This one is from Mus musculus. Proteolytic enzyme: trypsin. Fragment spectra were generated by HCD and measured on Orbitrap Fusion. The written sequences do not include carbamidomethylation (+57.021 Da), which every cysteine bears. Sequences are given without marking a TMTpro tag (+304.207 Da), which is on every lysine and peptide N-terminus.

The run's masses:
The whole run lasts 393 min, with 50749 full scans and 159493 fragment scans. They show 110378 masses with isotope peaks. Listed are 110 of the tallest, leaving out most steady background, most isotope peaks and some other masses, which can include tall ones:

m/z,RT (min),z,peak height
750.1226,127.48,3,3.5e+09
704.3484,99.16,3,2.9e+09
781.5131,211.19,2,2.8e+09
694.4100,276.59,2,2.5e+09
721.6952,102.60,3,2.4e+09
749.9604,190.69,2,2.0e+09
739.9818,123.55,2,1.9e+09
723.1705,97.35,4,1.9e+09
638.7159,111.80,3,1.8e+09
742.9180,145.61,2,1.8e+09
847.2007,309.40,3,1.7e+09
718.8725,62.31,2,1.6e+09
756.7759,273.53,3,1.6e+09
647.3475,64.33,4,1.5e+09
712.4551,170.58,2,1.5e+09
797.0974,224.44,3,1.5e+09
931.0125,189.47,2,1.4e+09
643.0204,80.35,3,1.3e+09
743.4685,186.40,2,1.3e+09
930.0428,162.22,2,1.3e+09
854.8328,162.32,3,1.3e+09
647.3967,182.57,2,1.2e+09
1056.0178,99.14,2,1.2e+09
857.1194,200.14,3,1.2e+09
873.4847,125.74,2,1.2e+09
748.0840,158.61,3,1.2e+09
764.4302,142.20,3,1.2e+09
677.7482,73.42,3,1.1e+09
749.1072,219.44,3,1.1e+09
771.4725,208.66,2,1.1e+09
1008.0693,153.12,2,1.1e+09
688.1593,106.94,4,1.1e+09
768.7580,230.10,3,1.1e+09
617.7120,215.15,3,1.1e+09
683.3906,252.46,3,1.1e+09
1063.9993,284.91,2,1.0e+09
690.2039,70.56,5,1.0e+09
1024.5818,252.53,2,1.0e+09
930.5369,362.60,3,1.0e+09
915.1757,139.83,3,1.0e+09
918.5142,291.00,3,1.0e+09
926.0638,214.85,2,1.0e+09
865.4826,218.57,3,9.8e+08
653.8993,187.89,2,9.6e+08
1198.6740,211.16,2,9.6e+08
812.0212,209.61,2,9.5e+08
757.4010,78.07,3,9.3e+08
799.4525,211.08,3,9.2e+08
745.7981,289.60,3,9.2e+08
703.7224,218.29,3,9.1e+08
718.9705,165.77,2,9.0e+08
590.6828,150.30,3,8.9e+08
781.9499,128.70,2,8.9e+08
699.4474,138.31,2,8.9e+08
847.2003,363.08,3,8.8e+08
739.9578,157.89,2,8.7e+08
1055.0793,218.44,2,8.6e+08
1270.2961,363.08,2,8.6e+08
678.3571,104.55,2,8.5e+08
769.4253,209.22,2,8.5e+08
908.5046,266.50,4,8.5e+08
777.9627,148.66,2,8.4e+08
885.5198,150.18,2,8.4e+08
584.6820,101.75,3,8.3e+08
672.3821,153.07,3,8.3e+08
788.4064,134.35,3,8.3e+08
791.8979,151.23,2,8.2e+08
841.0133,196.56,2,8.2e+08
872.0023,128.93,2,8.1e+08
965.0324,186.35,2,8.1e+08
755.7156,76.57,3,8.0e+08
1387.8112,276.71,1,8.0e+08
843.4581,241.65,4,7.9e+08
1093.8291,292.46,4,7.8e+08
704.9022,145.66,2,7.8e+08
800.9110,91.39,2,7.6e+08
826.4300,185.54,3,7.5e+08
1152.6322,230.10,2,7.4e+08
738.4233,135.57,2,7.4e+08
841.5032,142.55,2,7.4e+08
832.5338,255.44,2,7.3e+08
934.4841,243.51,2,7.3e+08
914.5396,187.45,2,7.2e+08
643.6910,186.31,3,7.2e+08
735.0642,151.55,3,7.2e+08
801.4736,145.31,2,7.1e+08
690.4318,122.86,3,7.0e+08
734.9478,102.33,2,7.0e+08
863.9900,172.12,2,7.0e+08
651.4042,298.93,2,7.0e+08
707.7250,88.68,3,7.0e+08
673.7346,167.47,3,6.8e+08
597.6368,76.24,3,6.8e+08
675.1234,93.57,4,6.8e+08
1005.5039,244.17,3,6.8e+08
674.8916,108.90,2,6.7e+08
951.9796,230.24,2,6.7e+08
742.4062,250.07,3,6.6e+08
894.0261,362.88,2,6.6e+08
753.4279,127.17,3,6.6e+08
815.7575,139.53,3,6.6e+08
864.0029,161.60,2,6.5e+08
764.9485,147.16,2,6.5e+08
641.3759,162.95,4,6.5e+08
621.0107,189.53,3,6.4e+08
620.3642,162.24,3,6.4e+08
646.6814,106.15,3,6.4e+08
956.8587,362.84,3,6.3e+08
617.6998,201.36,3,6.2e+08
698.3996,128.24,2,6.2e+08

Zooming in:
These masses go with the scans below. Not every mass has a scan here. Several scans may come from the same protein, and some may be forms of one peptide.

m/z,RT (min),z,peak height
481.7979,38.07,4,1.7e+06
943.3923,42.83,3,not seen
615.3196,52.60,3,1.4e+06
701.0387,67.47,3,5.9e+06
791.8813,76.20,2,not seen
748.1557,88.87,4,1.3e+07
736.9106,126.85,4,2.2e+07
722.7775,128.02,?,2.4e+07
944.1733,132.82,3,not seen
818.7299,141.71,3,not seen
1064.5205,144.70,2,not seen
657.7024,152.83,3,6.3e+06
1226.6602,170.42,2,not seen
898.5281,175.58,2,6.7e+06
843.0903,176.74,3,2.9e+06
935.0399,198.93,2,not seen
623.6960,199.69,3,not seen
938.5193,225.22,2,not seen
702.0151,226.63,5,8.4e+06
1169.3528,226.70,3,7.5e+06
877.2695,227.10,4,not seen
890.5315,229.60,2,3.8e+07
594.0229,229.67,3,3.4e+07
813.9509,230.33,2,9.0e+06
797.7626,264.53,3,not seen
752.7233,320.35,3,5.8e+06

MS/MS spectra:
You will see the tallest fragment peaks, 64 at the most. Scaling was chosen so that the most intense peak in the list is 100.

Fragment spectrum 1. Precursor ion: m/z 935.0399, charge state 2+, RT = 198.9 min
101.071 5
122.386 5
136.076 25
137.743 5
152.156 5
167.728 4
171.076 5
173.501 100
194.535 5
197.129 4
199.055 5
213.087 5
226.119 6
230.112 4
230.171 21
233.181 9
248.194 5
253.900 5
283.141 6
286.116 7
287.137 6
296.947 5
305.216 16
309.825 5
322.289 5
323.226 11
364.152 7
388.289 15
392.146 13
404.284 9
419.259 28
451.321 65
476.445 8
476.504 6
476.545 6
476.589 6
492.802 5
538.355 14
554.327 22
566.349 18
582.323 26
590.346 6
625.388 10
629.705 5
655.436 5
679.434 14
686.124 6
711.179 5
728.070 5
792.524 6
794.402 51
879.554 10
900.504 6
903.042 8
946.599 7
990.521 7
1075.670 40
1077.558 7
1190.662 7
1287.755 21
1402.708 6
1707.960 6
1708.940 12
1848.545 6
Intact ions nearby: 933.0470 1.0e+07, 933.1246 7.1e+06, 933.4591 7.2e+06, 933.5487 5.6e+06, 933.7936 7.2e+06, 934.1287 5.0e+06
Leading candidate: NYPDPVSIIDK (0.90)
Source protein: Isoleucine--tRNA ligase, cytoplasmic (Iars1, Q8BU30)
Peak assignments: 136.08 imm Y; 197.13 int(PV); 213.09 int(PD); 305.22 whole tag; 419.26 b1; 451.32 y1; 554.33 a2; 566.35 y2; 582.32 b2; 679.43 y3; 792.52 y4; 794.40 b4; 879.55 y5; 990.52 b6; 1075.67 y7; 1077.56 b7; 1287.76 y9

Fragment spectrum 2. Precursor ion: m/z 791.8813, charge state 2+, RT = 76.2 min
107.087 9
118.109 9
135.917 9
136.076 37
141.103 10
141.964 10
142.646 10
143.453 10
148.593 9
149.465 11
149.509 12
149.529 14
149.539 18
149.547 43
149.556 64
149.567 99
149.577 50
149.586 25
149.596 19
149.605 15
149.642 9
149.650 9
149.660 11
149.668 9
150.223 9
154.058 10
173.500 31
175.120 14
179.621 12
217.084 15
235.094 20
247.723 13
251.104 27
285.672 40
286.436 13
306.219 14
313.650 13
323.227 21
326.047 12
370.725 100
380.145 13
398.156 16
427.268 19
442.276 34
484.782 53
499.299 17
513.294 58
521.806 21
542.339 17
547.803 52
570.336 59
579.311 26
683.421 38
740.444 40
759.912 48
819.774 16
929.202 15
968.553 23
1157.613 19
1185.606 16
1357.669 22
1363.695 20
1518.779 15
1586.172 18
Leading candidate: HGAIGLDGCYSE (0.99)
Source protein: Serine/threonine-protein phosphatase 6 regulatory ankyrin repeat subunit C (Ankrd52, Q8BTI7)
Peak assignments: 136.08 imm Y; 217.08 y2-H2O; 235.09 y2; 380.15 y3-H2O; 398.16 y3; 427.27 b6++; 442.28 b1; 484.78 b7++; 499.30 b2; 513.29 b8++; 542.34 a3; 570.34 b3; 683.42 b4; 740.44 b5; 968.55 b7; 1157.61 a9; 1185.61 b9

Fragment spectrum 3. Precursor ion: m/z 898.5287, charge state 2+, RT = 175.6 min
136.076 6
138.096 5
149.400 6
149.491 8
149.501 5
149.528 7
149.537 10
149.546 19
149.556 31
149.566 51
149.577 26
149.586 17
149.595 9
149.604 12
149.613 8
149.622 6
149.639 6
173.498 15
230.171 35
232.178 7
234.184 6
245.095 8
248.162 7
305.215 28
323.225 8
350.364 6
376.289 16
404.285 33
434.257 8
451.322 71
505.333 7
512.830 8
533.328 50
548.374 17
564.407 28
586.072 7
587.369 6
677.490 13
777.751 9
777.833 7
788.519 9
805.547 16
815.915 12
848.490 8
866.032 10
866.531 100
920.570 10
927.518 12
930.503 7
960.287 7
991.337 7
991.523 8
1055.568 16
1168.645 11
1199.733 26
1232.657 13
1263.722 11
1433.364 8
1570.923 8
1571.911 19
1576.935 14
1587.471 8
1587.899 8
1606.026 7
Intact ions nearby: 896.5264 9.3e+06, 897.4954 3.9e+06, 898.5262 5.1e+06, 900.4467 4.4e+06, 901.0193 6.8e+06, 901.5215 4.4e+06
Leading candidate: VEPM[Oxidation]VDQLLK (0.99)
Source protein: Isoleucine--tRNA ligase, cytoplasmic (Iars1, Q8BU30)
Peak assignments: 305.22 whole tag; 376.29 a1; 404.29 b1; 451.32 y1; 505.33 a2; 533.33 b2; 564.41 y2; 677.49 y3; 788.52 y4-NH3; 805.55 y4; 866.53 p-CH4SO++; 920.57 y5; 927.52 b6-CH4SO; 991.52 b6; 1055.57 b7-CH4SO; 1199.73 y8-CH4SO; 1232.66 b8; 1263.72 y8

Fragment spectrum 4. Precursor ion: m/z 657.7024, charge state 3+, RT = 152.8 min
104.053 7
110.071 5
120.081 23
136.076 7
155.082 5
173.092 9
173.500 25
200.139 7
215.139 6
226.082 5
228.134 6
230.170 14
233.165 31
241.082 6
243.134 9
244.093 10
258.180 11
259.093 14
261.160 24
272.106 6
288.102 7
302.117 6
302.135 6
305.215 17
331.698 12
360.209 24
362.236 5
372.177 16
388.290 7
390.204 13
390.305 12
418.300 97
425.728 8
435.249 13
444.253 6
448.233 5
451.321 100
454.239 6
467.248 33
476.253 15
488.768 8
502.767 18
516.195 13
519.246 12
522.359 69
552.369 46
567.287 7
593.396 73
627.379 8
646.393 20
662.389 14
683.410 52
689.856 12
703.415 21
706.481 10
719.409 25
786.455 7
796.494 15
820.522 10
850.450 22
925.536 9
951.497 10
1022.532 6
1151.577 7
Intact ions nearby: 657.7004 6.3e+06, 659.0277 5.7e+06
Leading candidate: LPM[Oxidation]GMTAENLAAK (0.95)
Source protein: 3-ketoacyl-CoA thiolase, mitochondrial (Acaa2, Q8BWT1)
Peak assignments: 104.05 imm M; 155.08 int(TA-H2O); 173.09 int(TA); 200.14 int(NL-CO); 226.08 int(EN-H2O); 228.13 int(NL); 244.09 int(EN); 302.12 int(PM[Oxidation]G); 302.14 int(TAE); 305.22 whole tag; 390.31 a1; 418.30 b1; 451.32 y1; 522.36 y2; 593.40 y3; 662.39 b3; 706.48 y4; 719.41 b4; 786.46 b5-CH4SO; 820.52 y5; 850.45 b5; 951.50 b6; 1022.53 b7; 1151.58 b8

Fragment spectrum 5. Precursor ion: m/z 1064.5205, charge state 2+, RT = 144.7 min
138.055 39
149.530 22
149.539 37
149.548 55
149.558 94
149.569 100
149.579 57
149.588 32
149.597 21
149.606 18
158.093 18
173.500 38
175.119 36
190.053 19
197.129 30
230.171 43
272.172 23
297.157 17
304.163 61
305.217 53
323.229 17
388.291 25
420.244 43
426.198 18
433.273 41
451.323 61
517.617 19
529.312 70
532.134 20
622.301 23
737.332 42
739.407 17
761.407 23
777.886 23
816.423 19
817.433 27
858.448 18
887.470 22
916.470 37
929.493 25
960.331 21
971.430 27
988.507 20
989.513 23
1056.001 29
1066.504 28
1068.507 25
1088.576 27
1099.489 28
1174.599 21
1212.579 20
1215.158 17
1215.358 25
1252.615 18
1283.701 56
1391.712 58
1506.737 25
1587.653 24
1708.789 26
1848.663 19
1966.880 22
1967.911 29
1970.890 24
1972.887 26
Leading candidate: DSDDYAQLCNIPVTGR (0.99)
Source protein: Latent-transforming growth factor beta-binding protein 1 (Ltbp1, Q8CG19)
Peak assignments: 158.09 y1-NH3; 175.12 y1; 305.22 whole tag; 420.24 b1; 529.31 y5; 622.30 b3; 737.33 b4; 739.41 y7-NH3; 916.47 y8; 971.43 b6; 1056.00 p-NH3++; 1099.49 b7; 1212.58 b8; 1391.71 y12; 1506.74 y13; 1708.79 y15

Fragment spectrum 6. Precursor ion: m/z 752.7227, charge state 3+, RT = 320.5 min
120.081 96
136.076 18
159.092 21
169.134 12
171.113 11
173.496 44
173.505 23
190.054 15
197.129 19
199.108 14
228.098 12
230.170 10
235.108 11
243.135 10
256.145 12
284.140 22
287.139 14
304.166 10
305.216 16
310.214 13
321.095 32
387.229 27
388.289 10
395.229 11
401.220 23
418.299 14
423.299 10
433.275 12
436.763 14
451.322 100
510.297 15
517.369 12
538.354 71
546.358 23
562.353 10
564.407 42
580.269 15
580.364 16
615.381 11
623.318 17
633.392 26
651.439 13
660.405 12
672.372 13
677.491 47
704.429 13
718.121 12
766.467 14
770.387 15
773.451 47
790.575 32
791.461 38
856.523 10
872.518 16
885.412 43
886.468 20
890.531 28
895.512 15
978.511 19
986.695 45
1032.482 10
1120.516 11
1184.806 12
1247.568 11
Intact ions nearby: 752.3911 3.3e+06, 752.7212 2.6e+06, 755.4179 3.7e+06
Leading candidate: LGSAAPAGPPARGTAEDEER (0.80); alternatively TCGFDFSGALEDISK isolated at M+1 (0.10); alternatively something else (0.10)
The evidence is split between these peptides.
Source protein: Carnosine N-methyltransferase (Carnmt1, Q80UY1), if the peptide is right
Peak assignments (top candidate): 287.14 y2-NH3; 304.17 y2; 305.22 whole tag; 418.30 b1; 562.35 b3; 615.38 b4-H2O; 633.39 b4; 704.43 b5; 872.52 b7

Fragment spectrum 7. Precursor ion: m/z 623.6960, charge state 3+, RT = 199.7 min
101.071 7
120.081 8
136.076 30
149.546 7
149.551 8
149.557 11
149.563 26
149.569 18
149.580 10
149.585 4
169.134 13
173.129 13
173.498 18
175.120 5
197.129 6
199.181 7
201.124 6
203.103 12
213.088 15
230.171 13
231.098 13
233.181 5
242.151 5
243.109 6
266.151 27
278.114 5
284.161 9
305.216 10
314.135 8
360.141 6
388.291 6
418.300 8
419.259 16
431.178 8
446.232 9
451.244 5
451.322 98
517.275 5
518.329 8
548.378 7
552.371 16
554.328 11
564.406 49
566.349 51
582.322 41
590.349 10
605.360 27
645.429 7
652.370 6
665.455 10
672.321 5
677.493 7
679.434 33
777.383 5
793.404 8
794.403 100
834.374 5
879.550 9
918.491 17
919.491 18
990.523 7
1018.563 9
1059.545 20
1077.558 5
Same neutral mass as scan 1, at another charge. Shared peaks include that scan's b2, b4, b6, b7, y1, y2, y3 and y5.
Leading candidate: NYPDPVSIIDK (0.90)
Source protein: Isoleucine--tRNA ligase, cytoplasmic (Iars1, Q8BU30)
Peak assignments: 136.08 imm Y; 169.13 int(PV-CO); 173.13 int(SI-CO); 197.13 int(PV); 201.12 int(SI); 213.09 int(PD); 266.15 int(PVS-H2O); 284.16 int(PVS); 305.22 whole tag; 419.26 b1; 451.32 y1; 554.33 a2; 566.35 y2; 582.32 b2; 679.43 y3; 777.38 b4-NH3; 794.40 b4; 879.55 y5; 990.52 b6; 1059.55 b7-H2O; 1077.56 b7

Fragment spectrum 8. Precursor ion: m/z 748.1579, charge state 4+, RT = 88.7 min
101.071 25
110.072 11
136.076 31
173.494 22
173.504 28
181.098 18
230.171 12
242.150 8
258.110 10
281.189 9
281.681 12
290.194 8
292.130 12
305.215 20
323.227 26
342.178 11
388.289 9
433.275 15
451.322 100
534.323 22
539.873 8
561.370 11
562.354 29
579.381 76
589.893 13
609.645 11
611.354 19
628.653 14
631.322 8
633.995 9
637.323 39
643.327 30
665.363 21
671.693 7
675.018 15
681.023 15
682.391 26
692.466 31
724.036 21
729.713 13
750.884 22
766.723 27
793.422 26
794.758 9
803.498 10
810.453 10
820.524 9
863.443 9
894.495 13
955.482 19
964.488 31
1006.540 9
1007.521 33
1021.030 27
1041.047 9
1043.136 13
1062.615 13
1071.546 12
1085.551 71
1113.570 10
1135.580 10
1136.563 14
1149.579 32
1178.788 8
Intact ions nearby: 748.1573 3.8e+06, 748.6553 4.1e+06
Leading candidate: QTMQVDEHARPQTTLEQLQK (0.99)
Source protein: 3-ketoacyl-CoA thiolase, mitochondrial (Acaa2, Q8BWT1)
Peak assignments: 101.07 imm Q; 110.07 imm H; 242.15 int(QL); 258.11 int(EQ); 281.68 y2-NH3++; 290.19 y2++; 305.22 whole tag; 433.28 b1; 451.32 y1; 534.32 b2; 561.37 y2-H2O; 562.35 y2-NH3; 579.38 y2; 609.65 b13+++; 643.33 b14+++; 665.36 b3; 681.02 b15+++; 692.47 y3; 724.04 b16+++; 750.88 b10++; 766.72 b17+++; 793.42 b4; 803.50 y4-NH3; 820.52 y4; 863.44 b12++; 955.48 b14-H2O++; 964.49 b14++; 1007.52 b6; 1021.03 b15++; 1041.05 y15-NH3++; 1085.55 b16++; 1136.56 b7; 1149.58 b17++

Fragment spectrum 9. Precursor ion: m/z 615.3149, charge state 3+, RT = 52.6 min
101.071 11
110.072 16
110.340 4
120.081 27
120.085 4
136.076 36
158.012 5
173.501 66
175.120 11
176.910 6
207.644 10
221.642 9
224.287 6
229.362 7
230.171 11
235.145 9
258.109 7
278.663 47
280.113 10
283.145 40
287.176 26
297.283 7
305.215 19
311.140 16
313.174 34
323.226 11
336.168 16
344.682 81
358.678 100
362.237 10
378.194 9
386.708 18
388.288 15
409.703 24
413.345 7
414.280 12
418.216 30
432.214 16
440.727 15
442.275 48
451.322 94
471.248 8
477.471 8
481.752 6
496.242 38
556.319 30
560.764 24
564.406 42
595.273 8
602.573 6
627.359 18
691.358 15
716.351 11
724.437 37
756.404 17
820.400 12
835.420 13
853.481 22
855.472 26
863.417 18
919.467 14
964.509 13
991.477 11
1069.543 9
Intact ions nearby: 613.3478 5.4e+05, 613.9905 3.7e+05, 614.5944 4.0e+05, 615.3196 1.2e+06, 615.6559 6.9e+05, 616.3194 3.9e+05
Leading candidate: HNCFQECLK (0.90)
Source protein: Isoleucine--tRNA ligase, cytoplasmic (Iars1, Q8BU30)
Peak assignments: 101.07 imm Q; 110.07 imm H; 120.08 imm F; 221.64 b1++; 258.11 int(QE); 278.66 b2++; 305.22 whole tag; 358.68 b3++; 414.28 a1; 432.21 b4++; 442.28 b1; 451.32 y1; 496.24 b5++; 556.32 b2; 560.76 b6++; 564.41 y2; 716.35 b3; 724.44 y3; 835.42 a4; 853.48 y4; 863.42 b4; 964.51 y5-NH3; 991.48 b5

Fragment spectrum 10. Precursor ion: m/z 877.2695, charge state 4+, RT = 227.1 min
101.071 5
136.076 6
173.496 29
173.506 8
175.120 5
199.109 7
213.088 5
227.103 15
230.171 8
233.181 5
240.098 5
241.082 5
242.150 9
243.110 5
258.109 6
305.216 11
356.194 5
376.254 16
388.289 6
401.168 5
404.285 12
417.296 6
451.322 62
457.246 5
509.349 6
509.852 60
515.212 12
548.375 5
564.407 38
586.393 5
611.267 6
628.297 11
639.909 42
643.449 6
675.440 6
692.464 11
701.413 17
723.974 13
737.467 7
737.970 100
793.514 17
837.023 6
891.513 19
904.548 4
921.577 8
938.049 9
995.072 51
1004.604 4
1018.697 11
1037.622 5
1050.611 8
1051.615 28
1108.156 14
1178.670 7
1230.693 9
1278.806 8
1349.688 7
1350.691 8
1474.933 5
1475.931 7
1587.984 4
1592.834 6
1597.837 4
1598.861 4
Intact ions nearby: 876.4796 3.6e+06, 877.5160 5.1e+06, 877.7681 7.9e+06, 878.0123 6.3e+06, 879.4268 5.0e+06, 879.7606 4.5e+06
Leading candidate: APLKPYPVPTSDNILIQEQTQLK (0.99)
Source protein: Isoleucine--tRNA ligase, cytoplasmic (Iars1, Q8BU30)
Peak assignments: 101.07 imm Q; 136.08 imm Y; 199.11 int(PT); 240.10 int(QE-H2O); 242.15 int(IQ); 258.11 int(QE); 305.22 whole tag; 376.25 b1; 401.17 int(PTSD); 451.32 y1; 457.25 int(PYPV); 509.85 b4++; 515.21 int(PTSDN); 564.41 y2; 586.39 b3; 628.30 int(PTSDNI); 639.91 b6++; 643.45 int(PLK); 675.44 y3-NH3; 692.46 y3; 737.97 b8++; 793.51 y4; 837.02 b10++; 904.55 y5-NH3; 921.58 y5; 938.05 b12++; 995.07 b13++; 1018.70 b4; 1050.61 y6; 1051.62 b14++; 1108.16 b15++; 1178.67 y7; 1278.81 b6; 1474.93 b8; 1475.93 b8 isotope

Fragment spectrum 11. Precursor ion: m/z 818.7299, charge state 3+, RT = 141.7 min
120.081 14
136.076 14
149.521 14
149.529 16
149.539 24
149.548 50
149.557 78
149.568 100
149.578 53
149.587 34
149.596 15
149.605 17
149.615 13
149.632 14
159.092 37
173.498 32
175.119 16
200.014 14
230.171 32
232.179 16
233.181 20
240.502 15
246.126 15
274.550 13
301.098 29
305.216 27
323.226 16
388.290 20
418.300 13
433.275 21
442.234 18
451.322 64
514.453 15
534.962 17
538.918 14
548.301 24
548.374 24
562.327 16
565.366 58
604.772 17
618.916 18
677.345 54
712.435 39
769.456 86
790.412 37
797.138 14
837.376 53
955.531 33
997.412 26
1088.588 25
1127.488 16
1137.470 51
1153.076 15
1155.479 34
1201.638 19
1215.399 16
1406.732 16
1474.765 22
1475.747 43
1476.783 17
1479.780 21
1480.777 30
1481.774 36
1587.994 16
Leading candidate: QEDCCGTVGTSWGFNK (0.99)
Source protein: Latent-transforming growth factor beta-binding protein 1 (Ltbp1, Q8CG19)
Peak assignments: 120.08 imm F; 159.09 imm W; 305.22 whole tag; 433.28 b1; 451.32 y1; 565.37 y2; 677.35 b3; 712.44 y3; 769.46 y4; 837.38 b4; 955.53 y5; 997.41 b5; 1127.49 a7; 1137.47 b7-H2O; 1155.48 b7

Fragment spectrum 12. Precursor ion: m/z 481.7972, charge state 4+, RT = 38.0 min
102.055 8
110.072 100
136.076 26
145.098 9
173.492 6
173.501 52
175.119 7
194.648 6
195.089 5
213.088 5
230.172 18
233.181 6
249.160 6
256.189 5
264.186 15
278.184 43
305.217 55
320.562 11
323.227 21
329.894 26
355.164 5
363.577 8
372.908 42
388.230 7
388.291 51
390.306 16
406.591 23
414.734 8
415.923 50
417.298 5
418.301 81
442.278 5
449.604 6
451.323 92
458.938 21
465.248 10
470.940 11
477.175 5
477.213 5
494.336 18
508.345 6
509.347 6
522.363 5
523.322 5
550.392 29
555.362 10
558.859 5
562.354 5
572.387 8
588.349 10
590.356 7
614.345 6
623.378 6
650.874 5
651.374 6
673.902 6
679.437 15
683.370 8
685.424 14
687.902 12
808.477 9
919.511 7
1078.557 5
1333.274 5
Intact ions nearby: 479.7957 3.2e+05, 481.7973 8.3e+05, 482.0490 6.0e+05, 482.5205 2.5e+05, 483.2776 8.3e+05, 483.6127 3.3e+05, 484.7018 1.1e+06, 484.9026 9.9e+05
Leading candidate: LHKEEEVK (0.99)
Source protein: Isoleucine--tRNA ligase, cytoplasmic (Iars1, Q8BU30)
Peak assignments: 102.06 imm E; 110.07 imm H; 278.18 b2++; 305.22 whole tag; 329.89 b3+++; 372.91 b4+++; 390.31 a1; 415.92 b5+++; 418.30 b1; 451.32 y1; 458.94 b6+++; 494.34 b3++; 550.39 y2; 555.36 b2; 558.86 b4++; 562.35 int(KE); 623.38 b5++; 679.44 y3; 685.42 y6++; 687.90 b6++; 808.48 y4; 919.51 y5-H2O

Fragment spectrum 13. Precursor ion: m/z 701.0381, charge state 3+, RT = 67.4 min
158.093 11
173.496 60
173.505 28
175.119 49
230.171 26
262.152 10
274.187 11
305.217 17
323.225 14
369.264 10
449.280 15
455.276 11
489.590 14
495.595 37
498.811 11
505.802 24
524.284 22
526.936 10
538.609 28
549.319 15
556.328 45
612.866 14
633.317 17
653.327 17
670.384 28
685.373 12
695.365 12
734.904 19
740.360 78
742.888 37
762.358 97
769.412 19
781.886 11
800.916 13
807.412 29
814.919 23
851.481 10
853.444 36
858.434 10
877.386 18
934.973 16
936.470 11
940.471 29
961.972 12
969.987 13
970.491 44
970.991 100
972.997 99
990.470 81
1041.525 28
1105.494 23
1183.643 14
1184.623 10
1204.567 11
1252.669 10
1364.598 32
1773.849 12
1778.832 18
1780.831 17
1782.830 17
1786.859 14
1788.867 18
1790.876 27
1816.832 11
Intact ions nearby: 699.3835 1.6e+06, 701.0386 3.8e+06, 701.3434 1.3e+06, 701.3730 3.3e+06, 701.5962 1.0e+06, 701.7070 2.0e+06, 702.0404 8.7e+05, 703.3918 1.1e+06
Leading candidate: KCVDIDECAQVR (0.99)
Source protein: Latent-transforming growth factor beta-binding protein 1 (Ltbp1, Q8CG19)
Peak assignments: 158.09 y1-NH3; 175.12 y1; 274.19 y2; 305.22 whole tag; 369.26 b1++; 449.28 b2++; 455.28 y4-H2O; 498.81 b3++; 556.33 b4++; 612.87 b5++; 633.32 y5; 670.38 b6++; 695.37 p-NH3+++; 734.90 b7++; 762.36 y6; 814.92 b8++; 877.39 y7; 990.47 y8; 1105.49 y9; 1204.57 y10; 1364.60 y11

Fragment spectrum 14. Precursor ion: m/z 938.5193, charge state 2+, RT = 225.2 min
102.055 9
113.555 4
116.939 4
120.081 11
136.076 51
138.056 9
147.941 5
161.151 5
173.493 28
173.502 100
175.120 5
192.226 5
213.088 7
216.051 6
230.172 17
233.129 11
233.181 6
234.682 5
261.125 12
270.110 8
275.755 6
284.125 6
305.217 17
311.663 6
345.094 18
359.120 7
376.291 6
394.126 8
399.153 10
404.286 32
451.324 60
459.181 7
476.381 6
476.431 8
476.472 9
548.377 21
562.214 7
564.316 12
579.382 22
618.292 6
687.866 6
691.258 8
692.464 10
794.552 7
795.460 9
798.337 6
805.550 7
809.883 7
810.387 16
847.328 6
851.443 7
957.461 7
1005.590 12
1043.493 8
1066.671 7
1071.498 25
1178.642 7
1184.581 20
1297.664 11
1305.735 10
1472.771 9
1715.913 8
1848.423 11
Leading candidate: VCMDFNIIQK (0.99)
Source protein: Isoleucine--tRNA ligase, cytoplasmic (Iars1, Q8BU30)
Peak assignments: 120.08 imm F; 305.22 whole tag; 376.29 a1; 404.29 b1; 451.32 y1; 564.32 b2; 579.38 y2; 692.46 y3; 805.55 y4; 810.39 b4; 957.46 b5; 1066.67 y6; 1071.50 b6; 1184.58 b7; 1297.66 b8; 1472.77 y9

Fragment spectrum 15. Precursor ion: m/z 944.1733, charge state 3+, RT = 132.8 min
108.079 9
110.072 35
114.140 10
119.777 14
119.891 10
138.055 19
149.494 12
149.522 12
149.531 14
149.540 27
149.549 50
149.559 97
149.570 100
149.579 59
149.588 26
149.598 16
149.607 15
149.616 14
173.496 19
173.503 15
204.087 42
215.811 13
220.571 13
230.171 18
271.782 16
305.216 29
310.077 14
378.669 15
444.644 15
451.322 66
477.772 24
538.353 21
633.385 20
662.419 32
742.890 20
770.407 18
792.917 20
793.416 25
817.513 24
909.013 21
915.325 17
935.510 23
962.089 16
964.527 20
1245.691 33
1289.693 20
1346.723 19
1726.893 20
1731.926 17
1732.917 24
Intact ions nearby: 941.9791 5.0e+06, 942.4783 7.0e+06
Leading candidate: GATVLAVDEEGHTPALACAPNK isolated at M+1 (0.85); alternatively something else (0.15)
Source protein: Serine/threonine-protein phosphatase 6 regulatory ankyrin repeat subunit C (Ankrd52, Q8BTI7)
Peak assignments: 110.07 imm H; 305.22 whole tag; 451.32 y1; 633.39 b4; 662.42 y3; 792.92 b13++; 793.42 b13++ isotope; 817.51 b6; 964.53 y6; 1245.69 y9; 1289.69 b10; 1346.72 b11

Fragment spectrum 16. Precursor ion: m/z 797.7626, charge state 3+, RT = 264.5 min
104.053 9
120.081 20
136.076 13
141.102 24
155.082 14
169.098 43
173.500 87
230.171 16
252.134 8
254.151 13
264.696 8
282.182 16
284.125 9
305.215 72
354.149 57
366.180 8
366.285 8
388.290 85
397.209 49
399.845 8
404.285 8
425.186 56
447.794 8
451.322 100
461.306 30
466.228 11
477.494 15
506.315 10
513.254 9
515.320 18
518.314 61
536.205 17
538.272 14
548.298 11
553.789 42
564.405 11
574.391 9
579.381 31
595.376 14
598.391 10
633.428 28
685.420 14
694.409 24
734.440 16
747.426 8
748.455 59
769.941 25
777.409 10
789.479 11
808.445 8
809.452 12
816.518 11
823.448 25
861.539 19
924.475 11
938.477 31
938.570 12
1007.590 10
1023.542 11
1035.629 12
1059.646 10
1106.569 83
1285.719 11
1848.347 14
Leading candidate: none found

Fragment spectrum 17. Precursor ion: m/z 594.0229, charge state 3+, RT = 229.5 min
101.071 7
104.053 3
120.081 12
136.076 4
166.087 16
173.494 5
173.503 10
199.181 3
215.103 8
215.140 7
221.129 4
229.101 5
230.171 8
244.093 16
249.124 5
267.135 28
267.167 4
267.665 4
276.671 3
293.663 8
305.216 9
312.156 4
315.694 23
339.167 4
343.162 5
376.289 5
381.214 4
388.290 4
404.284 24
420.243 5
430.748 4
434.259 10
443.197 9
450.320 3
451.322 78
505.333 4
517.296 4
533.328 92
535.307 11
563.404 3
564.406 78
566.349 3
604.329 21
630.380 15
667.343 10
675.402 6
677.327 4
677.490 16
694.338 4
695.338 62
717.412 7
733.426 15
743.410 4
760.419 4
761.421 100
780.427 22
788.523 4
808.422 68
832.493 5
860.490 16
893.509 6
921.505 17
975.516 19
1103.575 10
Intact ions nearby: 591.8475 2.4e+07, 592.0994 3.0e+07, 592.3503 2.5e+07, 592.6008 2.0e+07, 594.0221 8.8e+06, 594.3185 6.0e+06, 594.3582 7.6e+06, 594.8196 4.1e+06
Against scan 3, this peptide measures about 16.00 Da lighter. The peaks in common include scan 3's b1, b2, y1, y2 and y3. Moved by the same mass: scan 3's b6 to 975.52.
Leading candidate: VEPMVDQLLK (0.99)
Source protein: Isoleucine--tRNA ligase, cytoplasmic (Iars1, Q8BU30)
Peak assignments: 101.07 imm Q; 104.05 imm M; 215.10 int(VD); 229.10 int(PM); 244.09 int(DQ); 305.22 whole tag; 343.16 int(VDQ); 376.29 a1; 404.28 b1; 443.20 int(PMVD); 451.32 y1; 505.33 a2; 533.33 b2; 564.41 y2; 630.38 b3; 677.49 y3; 733.43 a4; 743.41 b4-H2O; 761.42 b4; 788.52 y4-NH3; 832.49 a5; 860.49 b5; 975.52 b6; 1103.58 b7

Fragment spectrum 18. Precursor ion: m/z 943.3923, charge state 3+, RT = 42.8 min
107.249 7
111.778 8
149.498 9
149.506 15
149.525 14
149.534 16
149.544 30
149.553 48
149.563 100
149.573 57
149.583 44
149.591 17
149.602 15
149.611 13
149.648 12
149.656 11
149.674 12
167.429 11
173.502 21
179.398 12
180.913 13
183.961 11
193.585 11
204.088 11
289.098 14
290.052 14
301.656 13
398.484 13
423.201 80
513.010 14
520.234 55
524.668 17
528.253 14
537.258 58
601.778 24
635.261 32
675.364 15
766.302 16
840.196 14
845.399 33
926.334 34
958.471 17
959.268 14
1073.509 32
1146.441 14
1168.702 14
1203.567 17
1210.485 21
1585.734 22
Leading candidate: HCQDIDECQQGNLCMN[Deamidated]GQCR (0.99)
Source protein: Latent-transforming growth factor beta-binding protein 1 (Ltbp1, Q8CG19)
Peak assignments: 301.66 b2++; 423.20 b4++; 520.23 y4; 528.25 b6-H2O++; 537.26 b6++; 601.78 b7++; 635.26 y5; 766.30 y6; 845.40 b4; 926.33 y7; 1073.51 b6; 1210.49 y10

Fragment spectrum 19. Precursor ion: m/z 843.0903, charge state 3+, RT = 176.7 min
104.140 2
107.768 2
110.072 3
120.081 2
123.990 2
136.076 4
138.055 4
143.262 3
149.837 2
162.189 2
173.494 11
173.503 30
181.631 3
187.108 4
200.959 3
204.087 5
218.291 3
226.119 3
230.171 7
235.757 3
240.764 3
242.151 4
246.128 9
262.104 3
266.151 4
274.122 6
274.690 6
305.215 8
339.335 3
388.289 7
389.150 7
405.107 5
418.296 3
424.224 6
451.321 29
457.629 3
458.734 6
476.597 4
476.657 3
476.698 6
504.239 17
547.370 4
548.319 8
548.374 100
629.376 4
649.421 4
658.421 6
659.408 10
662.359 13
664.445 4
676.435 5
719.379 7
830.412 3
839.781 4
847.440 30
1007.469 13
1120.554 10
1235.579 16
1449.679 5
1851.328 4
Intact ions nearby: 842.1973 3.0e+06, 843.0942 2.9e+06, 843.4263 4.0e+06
Leading candidate: GWNGQCLDVDECLQPK (0.99)
Source protein: Latent-transforming growth factor beta-binding protein 1 (Ltbp1, Q8CG19)
Peak assignments: 226.12 int(QP); 242.15 int(LQ); 246.13 int(CL-CO); 274.12 int(CL); 274.69 y2++; 305.22 whole tag; 389.15 int(CLD); 405.11 int(DEC); 451.32 y1; 548.32 b2; 548.37 y2; 658.42 y3-H2O; 659.41 y3-NH3; 662.36 b3; 676.44 y3; 719.38 b4; 830.41 b5-NH3; 847.44 b5; 1007.47 b6; 1120.55 b7; 1235.58 b8; 1449.68 b10

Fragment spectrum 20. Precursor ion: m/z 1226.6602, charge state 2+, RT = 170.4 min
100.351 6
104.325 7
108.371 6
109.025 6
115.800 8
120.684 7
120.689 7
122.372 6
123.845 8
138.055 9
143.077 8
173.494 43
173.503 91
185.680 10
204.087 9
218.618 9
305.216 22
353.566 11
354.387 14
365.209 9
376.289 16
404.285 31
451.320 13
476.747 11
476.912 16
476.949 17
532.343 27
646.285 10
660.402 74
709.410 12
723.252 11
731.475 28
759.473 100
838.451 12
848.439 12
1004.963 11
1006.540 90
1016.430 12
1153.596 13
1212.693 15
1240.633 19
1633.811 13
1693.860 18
Leading candidate: VQQVPENISFPAEEEK (0.99)
Source protein: Isoleucine--tRNA ligase, cytoplasmic (Iars1, Q8BU30)
Peak assignments: 305.22 whole tag; 376.29 a1; 404.29 b1; 451.32 y1; 532.34 b2; 660.40 b3; 709.41 y3; 731.48 a4; 759.47 b4; 838.45 y4; 1006.54 y6; 1153.60 y7; 1212.69 b8; 1240.63 y8; 1693.86 y12

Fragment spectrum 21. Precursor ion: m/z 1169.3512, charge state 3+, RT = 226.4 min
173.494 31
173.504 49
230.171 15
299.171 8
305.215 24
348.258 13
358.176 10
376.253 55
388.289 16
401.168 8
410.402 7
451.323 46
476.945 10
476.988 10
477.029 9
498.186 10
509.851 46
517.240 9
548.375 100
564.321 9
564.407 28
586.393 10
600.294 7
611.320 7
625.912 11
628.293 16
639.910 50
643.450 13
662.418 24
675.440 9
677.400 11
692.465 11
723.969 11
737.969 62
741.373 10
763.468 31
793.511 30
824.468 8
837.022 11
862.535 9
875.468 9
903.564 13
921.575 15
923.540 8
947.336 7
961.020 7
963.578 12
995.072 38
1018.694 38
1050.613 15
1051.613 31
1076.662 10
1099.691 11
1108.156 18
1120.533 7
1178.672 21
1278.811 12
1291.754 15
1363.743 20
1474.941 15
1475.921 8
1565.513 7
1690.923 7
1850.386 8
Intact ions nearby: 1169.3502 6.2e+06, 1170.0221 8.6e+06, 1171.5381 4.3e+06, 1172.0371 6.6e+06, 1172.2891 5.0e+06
Same neutral mass as scan 10, at another charge. The peaks in common include scan 10's b15++, y1, y2, y3, y4, y5, y6 and y7.
Leading candidate: APLKPYPVPTSDNILIQEQTQLK (0.99)
Source protein: Isoleucine--tRNA ligase, cytoplasmic (Iars1, Q8BU30)
Peak assignments: 305.22 whole tag; 348.26 a1; 358.18 int(PYP); 376.25 b1; 401.17 int(PTSD); 451.32 y1; 509.85 b4++; 564.41 y2; 586.39 b3; 628.29 int(PTSDNI); 639.91 b6++; 643.45 int(PLK); 675.44 y3-NH3; 692.47 y3; 737.97 b8++; 793.51 y4; 837.02 b10++; 903.56 y5-H2O; 921.58 y5; 995.07 b13++; 1018.69 b4; 1050.61 y6; 1051.61 b14++; 1108.16 b15++; 1178.67 y7; 1278.81 b6; 1291.75 y8; 1474.94 b8

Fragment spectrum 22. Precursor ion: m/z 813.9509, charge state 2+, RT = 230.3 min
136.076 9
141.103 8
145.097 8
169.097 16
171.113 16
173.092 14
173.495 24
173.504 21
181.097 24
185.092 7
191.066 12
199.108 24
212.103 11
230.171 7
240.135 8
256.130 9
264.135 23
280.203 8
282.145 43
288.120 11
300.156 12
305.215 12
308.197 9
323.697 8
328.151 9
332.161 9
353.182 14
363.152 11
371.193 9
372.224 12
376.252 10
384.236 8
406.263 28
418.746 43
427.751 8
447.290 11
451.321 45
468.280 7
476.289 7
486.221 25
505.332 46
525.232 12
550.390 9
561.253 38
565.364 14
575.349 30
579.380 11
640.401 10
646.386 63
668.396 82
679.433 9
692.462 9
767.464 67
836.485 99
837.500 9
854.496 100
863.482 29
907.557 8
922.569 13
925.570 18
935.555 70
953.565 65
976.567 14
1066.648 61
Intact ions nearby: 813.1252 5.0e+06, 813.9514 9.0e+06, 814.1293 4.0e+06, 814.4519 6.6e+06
Leading candidate: TVYVSVLPTTADG (0.99)
Source protein: Isoleucine--tRNA ligase, cytoplasmic (Iars1, Q8BU30)
Peak assignments: 136.08 imm Y; 145.10 int(TA-CO); 171.11 int(PT-CO); 173.09 int(TA); 181.10 int(PT-H2O); 191.07 y2; 199.11 int(PT); 282.15 int(PTT-H2O); 288.12 int(TAD); 300.16 int(PTT); 305.22 whole tag; 363.15 y4; 371.19 int(PTTA); 406.26 b1; 486.22 int(PTTAD); 505.33 b2; 561.25 y6; 640.40 a3; 668.40 b3; 767.46 b4; 836.49 b5-H2O; 854.50 b5; 925.57 a6; 935.56 b6-H2O; 953.57 b6; 1066.65 b7
Probable co-eluting peptide: AETSLGIPSPTEISAEVK (3+), giving 451.32 y1; 550.39 y2; 679.43 y3; 837.50 y5; 863.48 b6; 976.57 b7

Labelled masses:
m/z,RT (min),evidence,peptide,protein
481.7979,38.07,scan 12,LHKEEEVK,Iars1
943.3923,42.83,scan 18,HCQDIDECQQGNLCMN[Deamidated]GQCR,Ltbp1
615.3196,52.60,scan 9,HNCFQECLK,Iars1
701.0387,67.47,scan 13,KCVDIDECAQVR,Ltbp1
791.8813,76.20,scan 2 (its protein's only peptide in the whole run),HGAIGLDGCYSE,Ankrd52 (rests on one peptide)
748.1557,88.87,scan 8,QTMQVDEHARPQTTLEQLQK,Acaa2
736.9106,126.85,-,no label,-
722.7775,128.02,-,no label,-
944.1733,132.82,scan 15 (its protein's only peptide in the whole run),GATVLAVDEEGHTPALACAPNK isolated at M+1,Ankrd52 (rests on one peptide)
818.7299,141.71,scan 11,QEDCCGTVGTSWGFNK,Ltbp1
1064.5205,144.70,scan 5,DSDDYAQLCNIPVTGR,Ltbp1
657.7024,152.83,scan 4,LPM[Oxidation]GMTAENLAAK,Acaa2
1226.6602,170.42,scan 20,VQQVPENISFPAEEEK,Iars1
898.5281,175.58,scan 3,VEPM[Oxidation]VDQLLK,Iars1
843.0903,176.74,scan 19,GWNGQCLDVDECLQPK,Ltbp1
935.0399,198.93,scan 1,NYPDPVSIIDK,Iars1
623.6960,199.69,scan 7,NYPDPVSIIDK,Iars1
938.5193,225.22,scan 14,VCMDFNIIQK,Iars1
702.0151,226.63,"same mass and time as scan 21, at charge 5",APLKPYPVPTSDNILIQEQTQLK,Iars1
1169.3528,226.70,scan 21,APLKPYPVPTSDNILIQEQTQLK,Iars1
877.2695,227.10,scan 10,APLKPYPVPTSDNILIQEQTQLK,Iars1
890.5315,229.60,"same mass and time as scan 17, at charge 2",VEPMVDQLLK,Iars1
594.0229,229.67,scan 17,VEPMVDQLLK,Iars1
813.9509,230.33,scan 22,TVYVSVLPTTADG,Iars1
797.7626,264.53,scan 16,no label,-
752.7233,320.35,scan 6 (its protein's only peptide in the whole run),LGSAAPAGPPARGTAEDEER (uncertain),"Carnmt1, if the peptide is right (rests on one peptide)"

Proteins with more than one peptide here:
- Scans 1, 3, 7, 9, 10, 12, 14, 17, 20, 21 and 22: 8 peptides of Isoleucine--tRNA ligase, cytoplasmic (Iars1, Q8BU30). These scans cover residues 2-17, 25-33, 335-344, 419-428, 607-617, 670-677, 1039-1061 and 1250-1262 of its 1262 residues.
- Scans 2 and 15: 2 peptides of Serine/threonine-protein phosphatase 6 regulatory ankyrin repeat subunit C (Ankrd52, Q8BTI7). These scans cover residues 984-1005 and 1065-1076 of its 1076 residues.
- Scans 4 and 8: 2 peptides of 3-ketoacyl-CoA thiolase, mitochondrial (Acaa2, Q8BWT1). These scans cover residues 159-171 and 215-234 of its 397 residues.
- Scans 5, 11, 13, 18 and 19: 5 peptides of Latent-transforming growth factor beta-binding protein 1 (Ltbp1, Q8CG19). These scans cover residues 570-585, 904-915, 1023-1038, 1068-1087 and 1560-1575 of its 1712 residues.